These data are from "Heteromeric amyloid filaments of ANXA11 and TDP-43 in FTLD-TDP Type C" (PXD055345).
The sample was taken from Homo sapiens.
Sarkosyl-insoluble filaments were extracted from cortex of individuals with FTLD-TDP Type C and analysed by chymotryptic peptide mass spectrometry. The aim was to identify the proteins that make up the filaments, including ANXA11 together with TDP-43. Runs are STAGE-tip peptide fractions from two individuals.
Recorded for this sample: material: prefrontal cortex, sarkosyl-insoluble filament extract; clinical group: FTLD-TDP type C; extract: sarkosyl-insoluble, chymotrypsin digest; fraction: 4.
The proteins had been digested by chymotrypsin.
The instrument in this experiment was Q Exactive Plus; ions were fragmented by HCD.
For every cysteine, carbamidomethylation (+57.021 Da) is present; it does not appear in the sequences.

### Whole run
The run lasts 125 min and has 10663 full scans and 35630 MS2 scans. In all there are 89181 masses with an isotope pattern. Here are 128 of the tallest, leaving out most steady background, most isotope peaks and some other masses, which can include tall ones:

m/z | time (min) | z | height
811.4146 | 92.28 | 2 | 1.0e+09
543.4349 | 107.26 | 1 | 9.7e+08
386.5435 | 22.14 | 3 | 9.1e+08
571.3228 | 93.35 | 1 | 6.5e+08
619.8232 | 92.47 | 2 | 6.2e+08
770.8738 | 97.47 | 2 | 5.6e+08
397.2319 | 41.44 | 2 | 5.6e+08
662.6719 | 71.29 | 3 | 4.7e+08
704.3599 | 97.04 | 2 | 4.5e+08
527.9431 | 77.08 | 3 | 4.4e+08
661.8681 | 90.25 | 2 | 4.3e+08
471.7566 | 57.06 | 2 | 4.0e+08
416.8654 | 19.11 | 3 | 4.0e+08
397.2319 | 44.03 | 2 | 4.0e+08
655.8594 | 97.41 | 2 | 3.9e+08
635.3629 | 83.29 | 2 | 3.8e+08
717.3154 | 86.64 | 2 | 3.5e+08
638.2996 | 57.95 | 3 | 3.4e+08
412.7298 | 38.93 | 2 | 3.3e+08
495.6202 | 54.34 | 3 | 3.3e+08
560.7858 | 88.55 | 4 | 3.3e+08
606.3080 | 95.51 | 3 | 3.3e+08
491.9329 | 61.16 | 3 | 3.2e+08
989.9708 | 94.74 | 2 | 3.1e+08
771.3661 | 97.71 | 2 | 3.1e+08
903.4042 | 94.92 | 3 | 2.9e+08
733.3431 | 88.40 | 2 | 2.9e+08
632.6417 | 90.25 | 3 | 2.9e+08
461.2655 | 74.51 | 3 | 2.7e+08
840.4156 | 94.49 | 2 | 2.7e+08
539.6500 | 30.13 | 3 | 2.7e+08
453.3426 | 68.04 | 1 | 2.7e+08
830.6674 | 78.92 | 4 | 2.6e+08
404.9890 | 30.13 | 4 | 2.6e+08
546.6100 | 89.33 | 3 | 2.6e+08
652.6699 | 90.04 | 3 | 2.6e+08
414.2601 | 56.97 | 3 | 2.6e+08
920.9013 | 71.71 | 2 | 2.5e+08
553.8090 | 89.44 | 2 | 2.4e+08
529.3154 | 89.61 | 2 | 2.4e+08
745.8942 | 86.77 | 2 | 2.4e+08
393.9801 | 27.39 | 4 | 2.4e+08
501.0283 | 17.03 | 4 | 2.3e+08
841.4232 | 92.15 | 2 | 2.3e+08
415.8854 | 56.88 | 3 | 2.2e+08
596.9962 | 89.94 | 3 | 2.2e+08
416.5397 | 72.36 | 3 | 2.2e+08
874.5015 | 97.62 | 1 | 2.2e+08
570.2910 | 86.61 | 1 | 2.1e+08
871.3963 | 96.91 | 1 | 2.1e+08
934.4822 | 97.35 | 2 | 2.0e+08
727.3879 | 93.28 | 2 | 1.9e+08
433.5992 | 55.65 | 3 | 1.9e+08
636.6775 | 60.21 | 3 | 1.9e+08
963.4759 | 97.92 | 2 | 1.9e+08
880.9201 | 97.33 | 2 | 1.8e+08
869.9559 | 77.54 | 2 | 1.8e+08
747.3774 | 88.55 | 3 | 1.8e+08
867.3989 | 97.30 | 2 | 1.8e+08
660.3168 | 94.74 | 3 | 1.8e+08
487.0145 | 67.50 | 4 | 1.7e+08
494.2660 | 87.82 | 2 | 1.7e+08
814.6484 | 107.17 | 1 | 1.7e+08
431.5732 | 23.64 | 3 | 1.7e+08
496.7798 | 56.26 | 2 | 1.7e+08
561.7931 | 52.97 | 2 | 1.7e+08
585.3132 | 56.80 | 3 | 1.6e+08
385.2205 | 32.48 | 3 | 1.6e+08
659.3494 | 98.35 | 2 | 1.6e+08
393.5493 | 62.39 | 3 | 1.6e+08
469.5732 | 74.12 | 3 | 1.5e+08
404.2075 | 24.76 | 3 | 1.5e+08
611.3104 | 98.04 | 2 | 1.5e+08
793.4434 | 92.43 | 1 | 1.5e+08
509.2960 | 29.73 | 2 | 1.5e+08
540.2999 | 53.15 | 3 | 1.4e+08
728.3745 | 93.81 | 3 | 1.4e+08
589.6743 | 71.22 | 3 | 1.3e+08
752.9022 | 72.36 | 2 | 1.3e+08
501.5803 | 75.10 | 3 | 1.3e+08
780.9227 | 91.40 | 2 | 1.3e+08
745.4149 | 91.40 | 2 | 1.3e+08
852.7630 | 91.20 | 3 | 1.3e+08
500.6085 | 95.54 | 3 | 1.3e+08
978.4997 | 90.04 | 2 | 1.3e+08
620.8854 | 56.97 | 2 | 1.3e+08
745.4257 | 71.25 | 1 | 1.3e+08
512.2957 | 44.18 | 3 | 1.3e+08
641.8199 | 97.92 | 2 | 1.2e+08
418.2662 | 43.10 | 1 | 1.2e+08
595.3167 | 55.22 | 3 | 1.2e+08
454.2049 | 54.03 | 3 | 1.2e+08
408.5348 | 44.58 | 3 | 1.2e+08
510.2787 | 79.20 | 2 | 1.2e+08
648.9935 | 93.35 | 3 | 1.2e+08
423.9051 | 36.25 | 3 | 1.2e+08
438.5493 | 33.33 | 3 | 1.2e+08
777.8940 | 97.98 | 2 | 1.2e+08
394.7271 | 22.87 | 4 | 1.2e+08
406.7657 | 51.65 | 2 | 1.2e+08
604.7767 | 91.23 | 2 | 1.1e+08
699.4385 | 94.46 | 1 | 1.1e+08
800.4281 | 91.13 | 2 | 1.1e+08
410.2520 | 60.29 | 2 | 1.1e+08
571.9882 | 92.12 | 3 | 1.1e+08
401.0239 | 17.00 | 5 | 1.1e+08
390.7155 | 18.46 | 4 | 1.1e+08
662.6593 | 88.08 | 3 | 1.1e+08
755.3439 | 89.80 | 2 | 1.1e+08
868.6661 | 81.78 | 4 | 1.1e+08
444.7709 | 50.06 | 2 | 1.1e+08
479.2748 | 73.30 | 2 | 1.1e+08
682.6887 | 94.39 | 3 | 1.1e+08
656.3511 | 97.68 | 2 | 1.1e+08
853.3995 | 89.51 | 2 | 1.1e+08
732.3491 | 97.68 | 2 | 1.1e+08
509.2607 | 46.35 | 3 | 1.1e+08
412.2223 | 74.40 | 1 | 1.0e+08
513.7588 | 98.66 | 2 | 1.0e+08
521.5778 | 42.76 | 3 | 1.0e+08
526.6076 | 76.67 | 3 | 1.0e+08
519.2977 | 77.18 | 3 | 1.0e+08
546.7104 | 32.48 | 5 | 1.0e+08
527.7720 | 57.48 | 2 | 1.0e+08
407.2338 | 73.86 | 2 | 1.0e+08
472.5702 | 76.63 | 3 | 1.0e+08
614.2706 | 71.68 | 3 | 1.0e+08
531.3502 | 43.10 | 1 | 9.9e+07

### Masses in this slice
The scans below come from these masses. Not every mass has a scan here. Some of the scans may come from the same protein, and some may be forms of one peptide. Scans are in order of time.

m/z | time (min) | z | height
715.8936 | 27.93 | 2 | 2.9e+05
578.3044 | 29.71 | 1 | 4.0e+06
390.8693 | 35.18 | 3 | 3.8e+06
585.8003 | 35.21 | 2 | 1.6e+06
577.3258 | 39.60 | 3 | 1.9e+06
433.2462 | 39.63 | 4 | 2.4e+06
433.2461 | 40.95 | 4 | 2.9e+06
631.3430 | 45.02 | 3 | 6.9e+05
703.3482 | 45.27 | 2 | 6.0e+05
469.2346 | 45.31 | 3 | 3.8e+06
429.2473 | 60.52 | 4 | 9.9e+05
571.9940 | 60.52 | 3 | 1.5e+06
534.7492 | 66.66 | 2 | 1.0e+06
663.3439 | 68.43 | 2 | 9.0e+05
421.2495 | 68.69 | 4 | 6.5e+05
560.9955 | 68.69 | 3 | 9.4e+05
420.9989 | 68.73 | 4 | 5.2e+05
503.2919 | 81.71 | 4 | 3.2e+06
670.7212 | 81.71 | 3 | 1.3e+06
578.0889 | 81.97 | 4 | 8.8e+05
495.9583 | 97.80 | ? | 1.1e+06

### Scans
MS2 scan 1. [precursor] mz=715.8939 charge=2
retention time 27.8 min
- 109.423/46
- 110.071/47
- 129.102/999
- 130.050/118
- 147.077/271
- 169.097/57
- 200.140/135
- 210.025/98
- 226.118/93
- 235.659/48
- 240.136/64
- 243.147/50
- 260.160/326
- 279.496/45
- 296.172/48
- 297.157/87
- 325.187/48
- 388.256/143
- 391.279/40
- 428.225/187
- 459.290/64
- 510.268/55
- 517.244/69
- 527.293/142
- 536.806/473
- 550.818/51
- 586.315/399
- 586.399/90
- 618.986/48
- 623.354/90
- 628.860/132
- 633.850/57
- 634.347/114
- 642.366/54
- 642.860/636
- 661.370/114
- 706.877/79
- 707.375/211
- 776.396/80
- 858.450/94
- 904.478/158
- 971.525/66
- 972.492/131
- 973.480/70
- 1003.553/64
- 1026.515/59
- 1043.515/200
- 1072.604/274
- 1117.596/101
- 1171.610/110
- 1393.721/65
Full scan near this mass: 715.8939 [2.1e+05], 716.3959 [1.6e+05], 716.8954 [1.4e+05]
Peak assignments: 130.050: y1-NH3; 147.077: y1; 200.140: int(AK); 243.147: int(NK); 260.160: y2; 296.172: b3-H2O; 297.157: b3-NH3; 388.256: y3; 428.225: b4; 459.290: y4; 510.268: b5-NH3; 527.293: b5; 586.315: b11++; 623.354: y11++; 633.850: b12-H2O++; 634.347: b12-NH3++; 642.860: b12++; 661.370: y6; 706.877: precursor-H2O++; 707.375: precursor-NH3++; 776.396: y7; 904.478: y8; 972.492: b9; 1003.553: y9; 1026.515: b10-NH3; 1043.515: b10; 1117.596: y10; 1171.610: b11
Putative peptide: ANKNVKDAMAKIQ, 99%

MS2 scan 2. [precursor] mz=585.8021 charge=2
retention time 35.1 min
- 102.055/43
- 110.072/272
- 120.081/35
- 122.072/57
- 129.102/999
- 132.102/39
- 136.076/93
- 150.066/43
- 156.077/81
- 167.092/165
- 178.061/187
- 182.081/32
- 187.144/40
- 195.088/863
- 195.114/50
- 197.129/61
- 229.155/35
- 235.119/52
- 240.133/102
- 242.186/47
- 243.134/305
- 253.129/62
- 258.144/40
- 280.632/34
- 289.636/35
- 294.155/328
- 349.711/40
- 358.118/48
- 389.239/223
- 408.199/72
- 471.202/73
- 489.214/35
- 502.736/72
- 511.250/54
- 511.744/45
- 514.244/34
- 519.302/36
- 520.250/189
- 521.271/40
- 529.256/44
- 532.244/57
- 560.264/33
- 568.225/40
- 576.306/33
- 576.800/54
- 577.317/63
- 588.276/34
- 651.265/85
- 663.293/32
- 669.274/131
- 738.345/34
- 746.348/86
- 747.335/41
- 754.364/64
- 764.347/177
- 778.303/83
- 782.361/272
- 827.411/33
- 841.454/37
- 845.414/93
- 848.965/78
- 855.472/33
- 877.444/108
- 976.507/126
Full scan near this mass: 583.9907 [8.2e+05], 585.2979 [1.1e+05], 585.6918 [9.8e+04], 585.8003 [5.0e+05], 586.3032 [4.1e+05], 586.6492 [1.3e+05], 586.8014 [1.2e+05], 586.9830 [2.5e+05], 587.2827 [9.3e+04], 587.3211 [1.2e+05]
Peak assignments: 102.055: Imm-E; 110.072: Imm-H; 132.102: y1; 167.092: a2; 195.088: b2; 240.133: int(KE-H2O); 242.186: int(IK); 243.134: y2-H2O; 258.144: int(KE); 294.155: b3; 389.239: y3; 408.199: b4; 489.214: int(NCTI); 511.250: b9-H2O++; 511.744: b9-NH3++; 520.250: b9++; 568.225: b5; 576.800: precursor-H2O++; 651.265: b6-H2O; 669.274: b6; 754.364: a7; 764.347: b7-H2O; 782.361: b7; 877.444: y7; 976.507: y8
Putative peptide: GHVNCTIKEL, 99%

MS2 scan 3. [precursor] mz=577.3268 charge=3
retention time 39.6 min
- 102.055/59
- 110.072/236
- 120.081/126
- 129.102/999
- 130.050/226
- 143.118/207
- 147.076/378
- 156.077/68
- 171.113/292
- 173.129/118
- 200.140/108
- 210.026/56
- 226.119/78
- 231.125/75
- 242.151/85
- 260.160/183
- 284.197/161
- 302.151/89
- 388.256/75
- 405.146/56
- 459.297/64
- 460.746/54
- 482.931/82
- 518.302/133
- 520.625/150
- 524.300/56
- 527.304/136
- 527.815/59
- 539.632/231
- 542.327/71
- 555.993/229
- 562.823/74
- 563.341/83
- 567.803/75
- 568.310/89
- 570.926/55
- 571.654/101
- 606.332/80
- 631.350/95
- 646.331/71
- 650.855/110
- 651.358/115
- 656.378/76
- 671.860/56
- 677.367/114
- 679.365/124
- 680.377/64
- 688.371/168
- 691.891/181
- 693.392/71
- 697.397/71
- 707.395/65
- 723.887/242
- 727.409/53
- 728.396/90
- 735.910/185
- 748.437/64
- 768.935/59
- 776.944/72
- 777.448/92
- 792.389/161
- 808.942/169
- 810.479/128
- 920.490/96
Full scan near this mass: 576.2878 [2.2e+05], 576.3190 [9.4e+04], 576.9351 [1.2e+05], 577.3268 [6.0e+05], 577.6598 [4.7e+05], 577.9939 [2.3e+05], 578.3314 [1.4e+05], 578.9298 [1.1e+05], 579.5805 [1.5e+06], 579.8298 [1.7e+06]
Relative to scan 1, the neutral mass is about 299.19 Da heavier. Shared peaks include that scan's y1, y2, y3 and y4. Shifted by that mass, divided by the ion's charge: scan 1's b11++ to 735.910 (b14++ here).
Peak assignments: 130.050: y1-NH3; 143.118: a2; 147.076: y1; 171.113: b2; 200.140: int(AK); 242.151: y2-H2O; 260.160: y2; 284.197: b3; 388.256: y3; 405.146: int(DAM[Oxidation]A); 459.297: y4; 460.746: y8++; 482.931: y13+++; 518.302: b10-H2O++; 520.625: y14+++; 527.304: b10++; 539.632: y15+++; 542.327: y5-CH4SO; 555.993: precursor-CH4SO+++; 562.823: b11++; 571.654: precursor-NH3+++; 606.332: y5; 631.350: y11++; 671.860: b13++; 677.367: y6; 679.365: y12-H2O++; 688.371: y12++; 691.891: y13-CH4SO++; 723.887: y13++; 728.396: y7-CH4SO; 735.910: b14++; 776.944: y15-CH4SO++; 777.448: y15-CH4SO++ isotope; 792.389: y7; 808.942: y15++; 810.479: b8; 920.490: y8
Putative peptide: LGLANKNVKDAM[Oxidation]AKIQ, 99%

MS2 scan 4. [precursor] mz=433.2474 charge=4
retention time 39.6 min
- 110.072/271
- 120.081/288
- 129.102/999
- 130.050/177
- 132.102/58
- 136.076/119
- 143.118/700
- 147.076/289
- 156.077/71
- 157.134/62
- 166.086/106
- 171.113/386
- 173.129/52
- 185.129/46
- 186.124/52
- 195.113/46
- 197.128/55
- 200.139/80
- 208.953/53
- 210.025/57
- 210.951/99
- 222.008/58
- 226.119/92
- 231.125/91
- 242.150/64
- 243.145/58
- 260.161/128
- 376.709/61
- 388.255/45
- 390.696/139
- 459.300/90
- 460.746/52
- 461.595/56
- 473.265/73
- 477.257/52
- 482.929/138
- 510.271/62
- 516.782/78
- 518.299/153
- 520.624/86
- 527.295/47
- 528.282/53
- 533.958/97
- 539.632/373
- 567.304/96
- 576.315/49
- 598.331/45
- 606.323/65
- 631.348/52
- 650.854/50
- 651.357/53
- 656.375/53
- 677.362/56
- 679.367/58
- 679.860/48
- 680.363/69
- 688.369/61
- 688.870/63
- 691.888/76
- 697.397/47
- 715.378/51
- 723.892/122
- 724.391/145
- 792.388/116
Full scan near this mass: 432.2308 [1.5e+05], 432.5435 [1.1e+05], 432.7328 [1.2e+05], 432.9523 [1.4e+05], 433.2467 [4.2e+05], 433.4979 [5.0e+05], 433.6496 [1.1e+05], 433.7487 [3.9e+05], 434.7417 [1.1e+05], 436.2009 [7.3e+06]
The same neutral mass as scan 3, in a different charge state and at about the same time. Recurring here: scan 3's y7, y8++, y11++, y12++, y13++, y13+++, y14+++ and y15+++.
Peak assignments: 130.050: y1-NH3; 143.118: a2; 147.076: y1; 157.134: int(LA-CO); 171.113: b2; 185.129: int(LA); 200.139: int(AK); 242.150: y2-H2O; 243.145: int(NK); 260.161: y2; 388.255: y3; 460.746: y8++; 482.929: y13+++; 518.299: b10-H2O++; 520.624: y14+++; 539.632: y15+++; 567.304: y10++; 606.323: y5; 631.348: y11++; 656.375: y12-CH4SO++; 677.362: y6; 679.367: y12-H2O++; 679.860: y12-NH3++; 680.363: y12-NH3++ isotope; 688.369: y12++; 688.870: y12++ isotope; 691.888: y13-CH4SO++; 715.378: y13-NH3++; 723.892: y13++; 724.391: y13++ isotope; 792.388: y7
Putative peptide: LGLANKNVKDAM[Oxidation]AKIQ, 99%

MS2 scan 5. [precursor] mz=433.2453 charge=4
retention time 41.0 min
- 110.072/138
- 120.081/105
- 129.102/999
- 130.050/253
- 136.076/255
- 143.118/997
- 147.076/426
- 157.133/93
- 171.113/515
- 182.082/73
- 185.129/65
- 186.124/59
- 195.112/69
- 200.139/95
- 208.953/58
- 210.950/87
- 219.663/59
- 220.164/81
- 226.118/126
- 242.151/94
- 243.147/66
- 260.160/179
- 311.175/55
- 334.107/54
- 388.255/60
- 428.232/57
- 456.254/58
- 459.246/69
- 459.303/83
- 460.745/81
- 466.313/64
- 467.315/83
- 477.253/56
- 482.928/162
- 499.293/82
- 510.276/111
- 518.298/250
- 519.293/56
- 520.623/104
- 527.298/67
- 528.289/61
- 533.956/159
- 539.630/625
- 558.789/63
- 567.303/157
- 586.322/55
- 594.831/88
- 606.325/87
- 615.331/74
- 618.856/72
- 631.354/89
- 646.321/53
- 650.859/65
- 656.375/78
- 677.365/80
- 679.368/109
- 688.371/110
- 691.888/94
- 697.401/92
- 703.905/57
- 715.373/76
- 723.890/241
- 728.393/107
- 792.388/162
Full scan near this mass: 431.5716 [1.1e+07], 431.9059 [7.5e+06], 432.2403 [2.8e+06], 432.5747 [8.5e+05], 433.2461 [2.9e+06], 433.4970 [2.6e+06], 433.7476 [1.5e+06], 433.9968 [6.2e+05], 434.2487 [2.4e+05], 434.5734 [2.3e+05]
The same neutral mass as scan 3, at another charge. Shared peaks include that scan's y7, y8++, y11++, y12++, y13++, y13+++, y14+++ and y15+++.
Peak assignments: 130.050: y1-NH3; 143.118: a2; 147.076: y1; 157.133: int(LA-CO); 171.113: b2; 185.129: int(LA); 200.139: int(AK); 242.151: y2-H2O; 243.147: int(NK); 260.160: y2; 334.107: int(DAM[Oxidation]); 388.255: y3; 456.254: int(NKNV); 459.246: y12+++; 460.745: y8++; 482.928: y13+++; 510.276: y9++; 518.298: b10-H2O++; 520.623: y14+++; 539.630: y15+++; 558.789: y10-NH3++; 567.303: y10++; 606.325: y5; 631.354: y11++; 656.375: y12-CH4SO++; 677.365: y6; 679.368: y12-H2O++; 688.371: y12++; 691.888: y13-CH4SO++; 715.373: y13-NH3++; 723.890: y13++; 728.393: y7-CH4SO; 792.388: y7
Putative peptide: LGLANKNVKDAM[Oxidation]AKIQ, 99%

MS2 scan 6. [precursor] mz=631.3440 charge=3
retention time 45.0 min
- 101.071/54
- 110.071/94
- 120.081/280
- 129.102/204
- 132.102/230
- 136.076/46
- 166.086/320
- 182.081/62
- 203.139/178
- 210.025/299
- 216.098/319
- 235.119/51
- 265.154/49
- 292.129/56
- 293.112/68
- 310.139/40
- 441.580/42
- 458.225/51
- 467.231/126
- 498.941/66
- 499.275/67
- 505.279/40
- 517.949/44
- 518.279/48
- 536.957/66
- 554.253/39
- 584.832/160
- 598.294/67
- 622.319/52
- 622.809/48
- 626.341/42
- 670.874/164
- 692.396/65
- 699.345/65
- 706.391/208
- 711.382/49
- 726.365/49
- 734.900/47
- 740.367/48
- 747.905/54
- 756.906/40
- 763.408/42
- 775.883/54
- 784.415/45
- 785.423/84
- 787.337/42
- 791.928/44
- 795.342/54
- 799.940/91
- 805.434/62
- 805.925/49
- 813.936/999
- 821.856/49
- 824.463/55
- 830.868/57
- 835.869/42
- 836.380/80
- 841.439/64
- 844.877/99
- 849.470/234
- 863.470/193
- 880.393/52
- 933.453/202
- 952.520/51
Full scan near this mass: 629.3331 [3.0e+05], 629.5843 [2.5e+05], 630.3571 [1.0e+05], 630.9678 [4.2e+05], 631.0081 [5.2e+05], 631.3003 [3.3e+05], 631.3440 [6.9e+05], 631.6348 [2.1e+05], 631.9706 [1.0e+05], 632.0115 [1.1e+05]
Peak assignments: 101.071: Imm-Q; 120.081: Imm-F; 166.086: y1; 216.098: int(GTG); 265.154: y2; 584.832: b11++; 622.319: y7; 670.874: b13++; 706.391: b14++; 747.905: b15-H2O++; 785.423: b16++; 813.936: b17++; 863.470: b18++
Putative peptide: RLQKRGTGGVDTAATGGVF as its M+1 isotope, 90%

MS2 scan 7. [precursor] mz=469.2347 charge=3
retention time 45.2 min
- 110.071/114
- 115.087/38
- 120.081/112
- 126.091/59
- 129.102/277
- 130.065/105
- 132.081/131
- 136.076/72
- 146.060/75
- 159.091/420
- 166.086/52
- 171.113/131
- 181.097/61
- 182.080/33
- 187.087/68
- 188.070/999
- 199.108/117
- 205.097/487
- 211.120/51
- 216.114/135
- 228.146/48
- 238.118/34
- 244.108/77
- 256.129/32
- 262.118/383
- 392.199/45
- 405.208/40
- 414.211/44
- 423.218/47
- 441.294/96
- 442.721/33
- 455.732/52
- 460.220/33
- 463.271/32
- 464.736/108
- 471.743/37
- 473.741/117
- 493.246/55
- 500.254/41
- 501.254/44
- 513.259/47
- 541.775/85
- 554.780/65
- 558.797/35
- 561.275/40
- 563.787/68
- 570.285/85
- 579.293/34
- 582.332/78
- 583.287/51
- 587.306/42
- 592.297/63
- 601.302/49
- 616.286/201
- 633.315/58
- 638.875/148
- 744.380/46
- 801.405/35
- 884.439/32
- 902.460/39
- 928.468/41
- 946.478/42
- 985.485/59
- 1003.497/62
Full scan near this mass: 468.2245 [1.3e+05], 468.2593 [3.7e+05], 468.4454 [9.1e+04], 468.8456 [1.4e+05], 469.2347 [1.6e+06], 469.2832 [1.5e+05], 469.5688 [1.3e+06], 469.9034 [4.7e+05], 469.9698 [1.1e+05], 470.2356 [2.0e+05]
Peak assignments: 159.091: Imm-W; 187.087: y1-H2O; 205.097: y1; 211.120: b2-NH3; 228.146: b2; 238.118: int(PTG-H2O); 244.108: y2-H2O; 256.129: int(PTG); 262.118: y2; 414.211: b7-H2O++; 423.218: b7++; 460.220: y4; 464.736: b8-H2O++; 473.741: b8++; 501.254: b4; 513.259: b9-H2O++; 563.787: b10-H2O++; 592.297: b11-H2O++; 601.302: b11++; 616.286: b5; 744.380: b6; 928.468: b8-H2O; 946.478: b8
Putative peptide: ARLCDKTTPTGW, 99%

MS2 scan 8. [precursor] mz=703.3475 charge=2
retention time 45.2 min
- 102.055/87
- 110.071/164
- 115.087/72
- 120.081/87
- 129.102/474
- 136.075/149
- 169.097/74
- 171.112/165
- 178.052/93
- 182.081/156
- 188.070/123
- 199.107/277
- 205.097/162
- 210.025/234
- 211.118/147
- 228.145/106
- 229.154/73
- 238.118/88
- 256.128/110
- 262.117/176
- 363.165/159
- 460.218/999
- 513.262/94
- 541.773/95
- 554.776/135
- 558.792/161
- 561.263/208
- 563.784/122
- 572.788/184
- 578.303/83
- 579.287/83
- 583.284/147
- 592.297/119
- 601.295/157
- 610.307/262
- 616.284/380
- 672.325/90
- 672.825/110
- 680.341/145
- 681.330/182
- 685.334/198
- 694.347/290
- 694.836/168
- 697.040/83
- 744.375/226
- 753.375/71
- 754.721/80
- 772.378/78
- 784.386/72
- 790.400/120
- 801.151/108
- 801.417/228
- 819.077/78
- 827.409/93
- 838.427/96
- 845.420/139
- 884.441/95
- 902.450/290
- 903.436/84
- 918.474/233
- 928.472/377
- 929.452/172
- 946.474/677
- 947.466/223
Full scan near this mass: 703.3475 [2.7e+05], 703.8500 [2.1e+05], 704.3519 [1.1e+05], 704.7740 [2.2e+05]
Same neutral mass as scan 7, at another charge and at about the same time. Shared peaks include that scan's b2, b5, b6, b8, b11++, y1, y2 and y4.
Peak assignments: 171.112: int(TP-CO); 199.107: int(TP); 205.097: y1; 211.118: b2-NH3; 228.145: b2; 238.118: int(PTG-H2O); 256.128: int(PTG); 262.117: y2; 363.165: y3; 460.218: y4; 513.262: b9-H2O++; 561.263: y5; 563.784: b10-H2O++; 572.788: b10++; 592.297: b11-H2O++; 601.295: b11++; 616.284: b5; 694.347: precursor-H2O++; 694.836: precursor-NH3++; 744.375: b6; 790.400: y7; 827.409: b7-H2O; 845.420: b7; 918.474: a8; 928.472: b8-H2O; 929.452: b8-NH3; 946.474: b8
Putative peptide: ARLCDKTTPTGW, 99%

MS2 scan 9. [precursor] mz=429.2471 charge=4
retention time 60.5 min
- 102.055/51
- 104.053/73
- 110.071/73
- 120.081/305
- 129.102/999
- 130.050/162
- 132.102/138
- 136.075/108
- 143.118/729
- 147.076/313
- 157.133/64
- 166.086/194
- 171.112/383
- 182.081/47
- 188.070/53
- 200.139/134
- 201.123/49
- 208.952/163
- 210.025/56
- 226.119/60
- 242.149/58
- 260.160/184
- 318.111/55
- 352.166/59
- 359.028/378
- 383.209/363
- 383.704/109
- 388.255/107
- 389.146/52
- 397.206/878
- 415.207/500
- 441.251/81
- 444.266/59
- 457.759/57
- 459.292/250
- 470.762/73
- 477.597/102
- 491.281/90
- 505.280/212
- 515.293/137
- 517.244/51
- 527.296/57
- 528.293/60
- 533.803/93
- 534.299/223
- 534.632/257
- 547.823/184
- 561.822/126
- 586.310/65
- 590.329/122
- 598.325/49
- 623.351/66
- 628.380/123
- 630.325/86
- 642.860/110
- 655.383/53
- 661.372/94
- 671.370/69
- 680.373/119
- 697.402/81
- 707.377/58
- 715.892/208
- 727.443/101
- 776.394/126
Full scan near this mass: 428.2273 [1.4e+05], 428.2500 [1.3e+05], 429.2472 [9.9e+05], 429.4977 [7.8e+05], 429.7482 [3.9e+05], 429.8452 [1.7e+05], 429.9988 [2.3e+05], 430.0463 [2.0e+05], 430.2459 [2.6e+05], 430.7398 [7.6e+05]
Against scan 5, the neutral mass is about 15.99 Da lighter. The peaks in common include that scan's b2, y1, y2 and y3. Moved by the same mass, divided by the ion's charge: that scan's y5 to 590.329, y6 to 661.372, y7 to 776.394, y11++ to 623.351, y12++ to 680.373.
Peak assignments: 104.053: Imm-M; 130.050: y1-NH3; 143.118: a2; 147.076: y1; 171.112: b2; 242.149: y2-H2O; 260.160: y2; 318.111: int(DAM); 388.255: y3; 389.146: int(DAMA); 444.266: int(MAKI); 459.292: y4; 477.597: y13+++; 515.293: y14+++; 534.299: y15+++; 534.632: y15+++ isotope; 590.329: y5; 623.351: y11++; 661.372: y6; 671.370: y12-H2O++; 680.373: y12++; 707.377: y13-NH3++; 715.892: y13++; 776.394: y7
Putative peptide: LGLANKNVKDAMAKIQ, 99%

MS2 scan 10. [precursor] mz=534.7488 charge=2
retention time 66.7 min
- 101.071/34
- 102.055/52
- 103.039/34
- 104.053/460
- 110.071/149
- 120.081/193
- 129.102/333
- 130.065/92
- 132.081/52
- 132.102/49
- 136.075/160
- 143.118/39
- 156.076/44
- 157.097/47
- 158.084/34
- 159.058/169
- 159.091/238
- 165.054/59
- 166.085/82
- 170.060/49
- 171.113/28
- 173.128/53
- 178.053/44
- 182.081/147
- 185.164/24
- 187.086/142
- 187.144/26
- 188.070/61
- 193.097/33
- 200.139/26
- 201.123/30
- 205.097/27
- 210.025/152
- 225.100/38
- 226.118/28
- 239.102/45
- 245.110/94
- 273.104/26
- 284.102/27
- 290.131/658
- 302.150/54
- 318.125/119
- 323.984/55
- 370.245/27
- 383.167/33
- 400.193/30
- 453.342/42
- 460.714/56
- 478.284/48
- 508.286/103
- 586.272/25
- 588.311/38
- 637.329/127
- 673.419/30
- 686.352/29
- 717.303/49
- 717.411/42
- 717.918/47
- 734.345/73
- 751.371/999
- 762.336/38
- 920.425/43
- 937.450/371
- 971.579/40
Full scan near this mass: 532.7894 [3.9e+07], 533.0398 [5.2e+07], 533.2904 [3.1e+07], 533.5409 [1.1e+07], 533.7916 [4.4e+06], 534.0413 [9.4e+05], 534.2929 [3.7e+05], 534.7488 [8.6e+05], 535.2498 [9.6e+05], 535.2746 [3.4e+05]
Peak assignments: 102.055: Imm-E; 104.053: Imm-M; 136.075: Imm-Y; 143.118: int(LG-CO); 159.091: Imm-W; 171.113: int(LG); 182.081: y1; 239.102: y2; 290.131: a2; 318.125: b2; 400.193: int(NER); 460.714: y7-NH3++; 508.286: y4; 586.272: int(WNER); 637.329: y5; 734.345: y6-NH3; 751.371: y6; 920.425: y7-NH3; 937.450: y7
Putative peptide: MWNERLGY, 99%

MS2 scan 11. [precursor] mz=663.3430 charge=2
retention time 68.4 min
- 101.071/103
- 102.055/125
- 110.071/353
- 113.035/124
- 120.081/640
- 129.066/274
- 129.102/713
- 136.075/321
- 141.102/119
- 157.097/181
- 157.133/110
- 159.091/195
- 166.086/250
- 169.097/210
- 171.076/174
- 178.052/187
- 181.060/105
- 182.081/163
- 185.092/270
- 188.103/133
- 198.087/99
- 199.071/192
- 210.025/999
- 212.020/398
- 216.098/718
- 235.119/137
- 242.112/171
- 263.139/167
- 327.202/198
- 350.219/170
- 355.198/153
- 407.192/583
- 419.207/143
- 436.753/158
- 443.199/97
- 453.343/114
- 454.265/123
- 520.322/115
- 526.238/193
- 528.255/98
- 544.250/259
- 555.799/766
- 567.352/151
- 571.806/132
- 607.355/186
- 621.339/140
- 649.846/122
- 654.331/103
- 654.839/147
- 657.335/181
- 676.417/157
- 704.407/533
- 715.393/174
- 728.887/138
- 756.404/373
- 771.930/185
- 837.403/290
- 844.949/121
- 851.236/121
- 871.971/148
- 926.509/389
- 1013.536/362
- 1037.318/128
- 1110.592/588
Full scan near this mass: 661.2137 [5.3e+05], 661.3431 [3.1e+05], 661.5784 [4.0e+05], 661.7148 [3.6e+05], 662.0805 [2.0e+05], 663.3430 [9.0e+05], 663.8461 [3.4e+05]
Peak assignments: 110.071: Imm-H; 136.075: Imm-Y; 182.081: y1; 188.103: a2; 198.087: b2-H2O; 199.071: b2-NH3; 216.098: b2; 242.112: int(PSG); 350.219: int(VLH); 355.198: int(PSGI); 407.192: y4; 454.265: int(PSGIV); 544.250: y5; 555.799: y11++; 567.352: int(PSGIVL); 657.335: y6; 756.404: y7; 926.509: y9; 1013.536: y10; 1110.592: y11
Putative peptide: TNPSGIVLHPAGY, 99%

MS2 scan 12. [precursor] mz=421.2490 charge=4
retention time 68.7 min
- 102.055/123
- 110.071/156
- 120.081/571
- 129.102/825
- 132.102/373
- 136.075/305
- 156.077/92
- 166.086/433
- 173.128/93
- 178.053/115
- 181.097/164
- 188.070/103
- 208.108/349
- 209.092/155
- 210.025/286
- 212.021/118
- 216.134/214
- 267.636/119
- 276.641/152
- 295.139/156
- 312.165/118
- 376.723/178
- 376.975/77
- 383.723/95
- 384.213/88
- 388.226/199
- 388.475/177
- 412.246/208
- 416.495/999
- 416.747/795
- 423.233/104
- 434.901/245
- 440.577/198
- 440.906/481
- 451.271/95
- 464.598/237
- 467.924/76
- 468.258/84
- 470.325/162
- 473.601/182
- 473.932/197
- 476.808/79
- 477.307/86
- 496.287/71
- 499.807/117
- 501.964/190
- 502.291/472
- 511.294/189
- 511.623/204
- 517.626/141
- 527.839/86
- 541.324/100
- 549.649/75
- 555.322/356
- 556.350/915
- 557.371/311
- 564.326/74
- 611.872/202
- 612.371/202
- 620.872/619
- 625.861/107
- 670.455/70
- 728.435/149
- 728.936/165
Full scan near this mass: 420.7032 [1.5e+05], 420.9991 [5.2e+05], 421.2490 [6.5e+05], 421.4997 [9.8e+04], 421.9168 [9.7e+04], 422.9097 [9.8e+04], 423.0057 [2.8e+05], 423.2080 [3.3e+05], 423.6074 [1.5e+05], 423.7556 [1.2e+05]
Peak assignments: 102.055: Imm-E; 132.102: y1; 208.108: b2-H2O; 209.092: b2-NH3; 276.641: b5-H2O++; 295.139: b3-H2O; 416.495: precursor-H2O++++; 416.747: precursor-NH3++++; 423.233: b4-H2O; 470.325: y8++; 527.839: y9++; 556.350: y10++; 557.371: y5; 611.872: y11-H2O++; 612.371: y11-H2O++ isotope; 620.872: y11++; 670.455: y6; 728.435: y13++; 728.936: y13++ isotope
Putative peptide: QPSKEGDRLIGRVIL as its M+1 isotope, 99%

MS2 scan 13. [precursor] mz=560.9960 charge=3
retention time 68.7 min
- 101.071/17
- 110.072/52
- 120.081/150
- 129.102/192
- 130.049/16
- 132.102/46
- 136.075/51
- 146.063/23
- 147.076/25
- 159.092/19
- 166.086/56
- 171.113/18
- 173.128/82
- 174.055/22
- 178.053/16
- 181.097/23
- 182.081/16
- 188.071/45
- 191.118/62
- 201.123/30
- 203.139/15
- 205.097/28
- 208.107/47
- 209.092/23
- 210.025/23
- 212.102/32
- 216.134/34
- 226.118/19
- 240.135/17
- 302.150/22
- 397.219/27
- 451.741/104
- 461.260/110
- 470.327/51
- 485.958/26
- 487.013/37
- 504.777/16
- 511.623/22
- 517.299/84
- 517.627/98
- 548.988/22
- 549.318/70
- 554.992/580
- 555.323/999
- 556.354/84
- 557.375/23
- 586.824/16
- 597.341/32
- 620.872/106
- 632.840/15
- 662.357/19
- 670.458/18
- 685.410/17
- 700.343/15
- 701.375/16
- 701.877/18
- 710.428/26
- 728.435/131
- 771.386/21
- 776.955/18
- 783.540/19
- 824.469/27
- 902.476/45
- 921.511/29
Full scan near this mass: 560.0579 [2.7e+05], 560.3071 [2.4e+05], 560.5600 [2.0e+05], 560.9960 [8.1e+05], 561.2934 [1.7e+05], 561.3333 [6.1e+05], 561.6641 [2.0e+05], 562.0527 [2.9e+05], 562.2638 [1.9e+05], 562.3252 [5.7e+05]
Peak assignments: 101.071: a1; 132.102: y1; 171.113: int(IG); 208.107: b2-H2O; 209.092: b2-NH3; 216.134: int(SK); 226.118: b2; 470.327: y8++; 485.958: y13+++; 554.992: precursor-H2O+++; 555.323: precursor-NH3+++; 556.354: y10++; 557.375: y5; 620.872: y11++; 670.458: y6; 728.435: y13++; 776.955: y14++; 783.540: y7
Putative peptide: QPSKEGDRLIGRVIL, 99%

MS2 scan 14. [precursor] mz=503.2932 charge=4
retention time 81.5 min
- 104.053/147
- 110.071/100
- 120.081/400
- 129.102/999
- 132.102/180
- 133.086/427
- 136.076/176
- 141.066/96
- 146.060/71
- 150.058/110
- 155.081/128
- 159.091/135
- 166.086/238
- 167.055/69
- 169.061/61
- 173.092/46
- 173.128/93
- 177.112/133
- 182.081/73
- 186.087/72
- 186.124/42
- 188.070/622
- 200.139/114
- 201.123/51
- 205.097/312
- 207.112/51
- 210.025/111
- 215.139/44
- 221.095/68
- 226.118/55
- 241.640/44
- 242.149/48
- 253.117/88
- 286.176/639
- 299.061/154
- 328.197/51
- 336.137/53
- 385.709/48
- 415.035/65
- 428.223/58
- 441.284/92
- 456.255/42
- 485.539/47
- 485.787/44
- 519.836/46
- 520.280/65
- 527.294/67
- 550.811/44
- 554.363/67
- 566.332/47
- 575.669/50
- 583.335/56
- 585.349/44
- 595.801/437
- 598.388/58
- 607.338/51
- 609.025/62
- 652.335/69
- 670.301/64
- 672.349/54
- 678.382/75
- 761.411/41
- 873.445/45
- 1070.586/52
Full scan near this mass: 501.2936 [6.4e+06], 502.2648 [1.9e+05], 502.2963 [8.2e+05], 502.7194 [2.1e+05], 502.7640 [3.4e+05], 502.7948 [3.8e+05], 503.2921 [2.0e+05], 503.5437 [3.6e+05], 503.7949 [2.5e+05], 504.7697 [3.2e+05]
Peak assignments: 104.053: Imm-M; 132.102: y1; 169.061: b2-NH3; 186.087: b2; 286.176: y3; 328.197: b6++; 385.709: b7++; 428.223: b4; 441.284: int(AKIQ); 456.255: int(NKNV); 519.836: y10++; 527.294: b5; 566.332: y16+++; 575.669: b16+++; 585.349: y11++; 598.388: y6; 609.025: y17+++; 678.382: y13++
Putative peptide: ANKNVKDAMAKIQAKIPGL, 99%

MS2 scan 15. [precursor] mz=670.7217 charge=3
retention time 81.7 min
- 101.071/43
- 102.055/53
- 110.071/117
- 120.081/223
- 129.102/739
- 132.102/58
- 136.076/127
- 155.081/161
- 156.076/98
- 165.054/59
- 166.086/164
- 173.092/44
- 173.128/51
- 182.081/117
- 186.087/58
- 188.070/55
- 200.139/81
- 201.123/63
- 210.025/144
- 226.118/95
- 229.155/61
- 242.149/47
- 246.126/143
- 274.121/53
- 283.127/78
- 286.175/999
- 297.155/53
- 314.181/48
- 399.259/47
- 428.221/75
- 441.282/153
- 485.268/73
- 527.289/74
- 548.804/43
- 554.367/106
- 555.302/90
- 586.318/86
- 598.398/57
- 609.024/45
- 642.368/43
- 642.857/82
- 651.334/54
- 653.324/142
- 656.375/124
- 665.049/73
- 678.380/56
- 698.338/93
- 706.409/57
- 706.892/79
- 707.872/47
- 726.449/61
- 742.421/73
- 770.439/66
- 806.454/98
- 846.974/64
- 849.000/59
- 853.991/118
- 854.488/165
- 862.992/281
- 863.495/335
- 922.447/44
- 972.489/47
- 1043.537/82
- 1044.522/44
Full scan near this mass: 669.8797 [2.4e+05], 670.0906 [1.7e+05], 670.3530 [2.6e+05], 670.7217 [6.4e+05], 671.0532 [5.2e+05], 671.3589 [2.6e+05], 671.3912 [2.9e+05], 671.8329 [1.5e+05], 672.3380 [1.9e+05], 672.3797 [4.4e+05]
Same neutral mass as scan 14, at another charge and at about the same time. Shared peaks include scan 14's b2, b4, b5, y1, y3, y6, y13++ and y17+++.
Peak assignments: 101.071: Imm-Q; 132.102: y1; 186.087: b2; 274.121: int(AMA); 286.175: y3; 297.155: b3-NH3; 314.181: b3; 399.259: y4; 428.221: b4; 441.282: int(AKIQ); 527.289: b5; 586.318: b11++; 598.398: y6; 609.024: y17+++; 642.857: b12++; 665.049: precursor-NH3+++; 678.380: y13++; 706.892: b13++; 726.449: y7; 806.454: b15++; 849.000: y16++; 853.991: b16-H2O++; 854.488: b16-NH3++; 862.992: b16++; 863.495: b16++ isotope; 972.489: b9; 1043.537: b10
Putative peptide: ANKNVKDAMAKIQAKIPGL, 99%

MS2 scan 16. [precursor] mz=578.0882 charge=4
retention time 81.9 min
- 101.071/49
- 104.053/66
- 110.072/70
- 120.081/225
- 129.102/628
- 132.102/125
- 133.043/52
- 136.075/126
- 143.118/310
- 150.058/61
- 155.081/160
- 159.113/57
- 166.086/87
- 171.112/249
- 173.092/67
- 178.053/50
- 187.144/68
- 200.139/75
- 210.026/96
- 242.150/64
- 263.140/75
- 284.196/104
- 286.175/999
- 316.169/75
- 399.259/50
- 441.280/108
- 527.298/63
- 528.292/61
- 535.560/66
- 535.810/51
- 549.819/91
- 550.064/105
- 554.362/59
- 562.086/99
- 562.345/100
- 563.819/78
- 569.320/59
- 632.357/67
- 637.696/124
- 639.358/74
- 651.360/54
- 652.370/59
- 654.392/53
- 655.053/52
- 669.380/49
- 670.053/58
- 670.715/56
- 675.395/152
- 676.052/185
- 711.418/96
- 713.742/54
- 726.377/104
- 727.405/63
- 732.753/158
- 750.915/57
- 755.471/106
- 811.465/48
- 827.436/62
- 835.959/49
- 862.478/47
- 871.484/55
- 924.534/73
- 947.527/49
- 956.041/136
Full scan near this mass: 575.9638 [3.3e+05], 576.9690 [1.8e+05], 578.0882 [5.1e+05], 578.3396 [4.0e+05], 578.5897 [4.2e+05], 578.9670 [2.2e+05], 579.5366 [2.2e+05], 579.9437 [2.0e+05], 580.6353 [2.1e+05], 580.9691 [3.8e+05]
Against scan 4, the neutral mass is about 579.36 Da heavier. The peaks in common include scan 4's b2. Moved by the same mass, divided by the ion's charge: that scan's y13+++ to 676.052 (y19+++ here), y14+++ to 713.742 (y20+++ here), y15+++ to 732.753 (y21+++ here).
Peak assignments: 101.071: Imm-Q; 104.053: Imm-M; 132.102: y1; 143.118: a2; 155.081: int(PG); 171.112: b2; 200.139: int(AK); 242.150: int(IQ); 284.196: b3; 286.175: y3; 399.259: y4; 441.280: int(AKIQ); 527.298: b10++; 535.560: y20++++; 535.810: y20++++ isotope; 549.819: y21++++; 562.086: precursor-CH4SO++++; 637.696: b18+++; 652.370: y18+++; 675.395: b19+++; 676.052: y19+++; 711.418: b7; 713.742: y20+++; 732.753: y21+++; 947.527: b18-NH3++; 956.041: b18++
Putative peptide: LGLANKNVKDAM[Oxidation]AKIQAKIPGL, 90%

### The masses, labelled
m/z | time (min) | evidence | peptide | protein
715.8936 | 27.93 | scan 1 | ANKNVKDAMAKIQ | RTN4
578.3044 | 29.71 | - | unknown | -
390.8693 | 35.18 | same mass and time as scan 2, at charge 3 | GHVNCTIKEL | RTN4
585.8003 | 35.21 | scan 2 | GHVNCTIKEL | RTN4
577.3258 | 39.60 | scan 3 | LGLANKNVKDAM[Oxidation]AKIQ | RTN4
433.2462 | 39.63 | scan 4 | LGLANKNVKDAM[Oxidation]AKIQ | RTN4
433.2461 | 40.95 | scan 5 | LGLANKNVKDAM[Oxidation]AKIQ | RTN4
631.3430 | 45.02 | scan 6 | RLQKRGTGGVDTAATGGVF as its M+1 isotope | CKMT1A
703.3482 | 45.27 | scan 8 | ARLCDKTTPTGW | CKMT1A
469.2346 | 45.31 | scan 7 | ARLCDKTTPTGW | CKMT1A
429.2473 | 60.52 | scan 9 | LGLANKNVKDAMAKIQ | RTN4
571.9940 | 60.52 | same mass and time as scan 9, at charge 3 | LGLANKNVKDAMAKIQ | RTN4
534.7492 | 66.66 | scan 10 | MWNERLGY | CKMT1A (or a close relative)
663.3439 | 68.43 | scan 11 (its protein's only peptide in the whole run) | TNPSGIVLHPAGY | FAM118B (rests on one peptide)
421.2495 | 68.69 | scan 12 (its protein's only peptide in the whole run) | QPSKEGDRLIGRVIL as its M+1 isotope | RIMS1 (rests on one peptide)
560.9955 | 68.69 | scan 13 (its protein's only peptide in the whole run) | QPSKEGDRLIGRVIL | RIMS1 (rests on one peptide)
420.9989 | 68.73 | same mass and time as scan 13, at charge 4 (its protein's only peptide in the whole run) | QPSKEGDRLIGRVIL | RIMS1 (rests on one peptide)
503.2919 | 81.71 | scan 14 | ANKNVKDAMAKIQAKIPGL | RTN4
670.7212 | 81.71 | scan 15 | ANKNVKDAMAKIQAKIPGL | RTN4
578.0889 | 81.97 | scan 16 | LGLANKNVKDAM[Oxidation]AKIQAKIPGL | RTN4
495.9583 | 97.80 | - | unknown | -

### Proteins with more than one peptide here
- Scans 1, 2, 3, 4, 5, 9, 14, 15 and 16: 5 peptides of Reticulon-4 (RTN4, Q9NQC3). These scans cover residues 1097-1106 and 1166-1187 of its 1192 residues.
- Scans 6, 7, 8 and 10: 3 peptides of Creatine kinase U-type, mitochondrial (CKMT1A, P12532). These scans cover residues 73-84, 305-312 and 349-367 of its 417 residues. 1 of the peptides could also come from a close relative.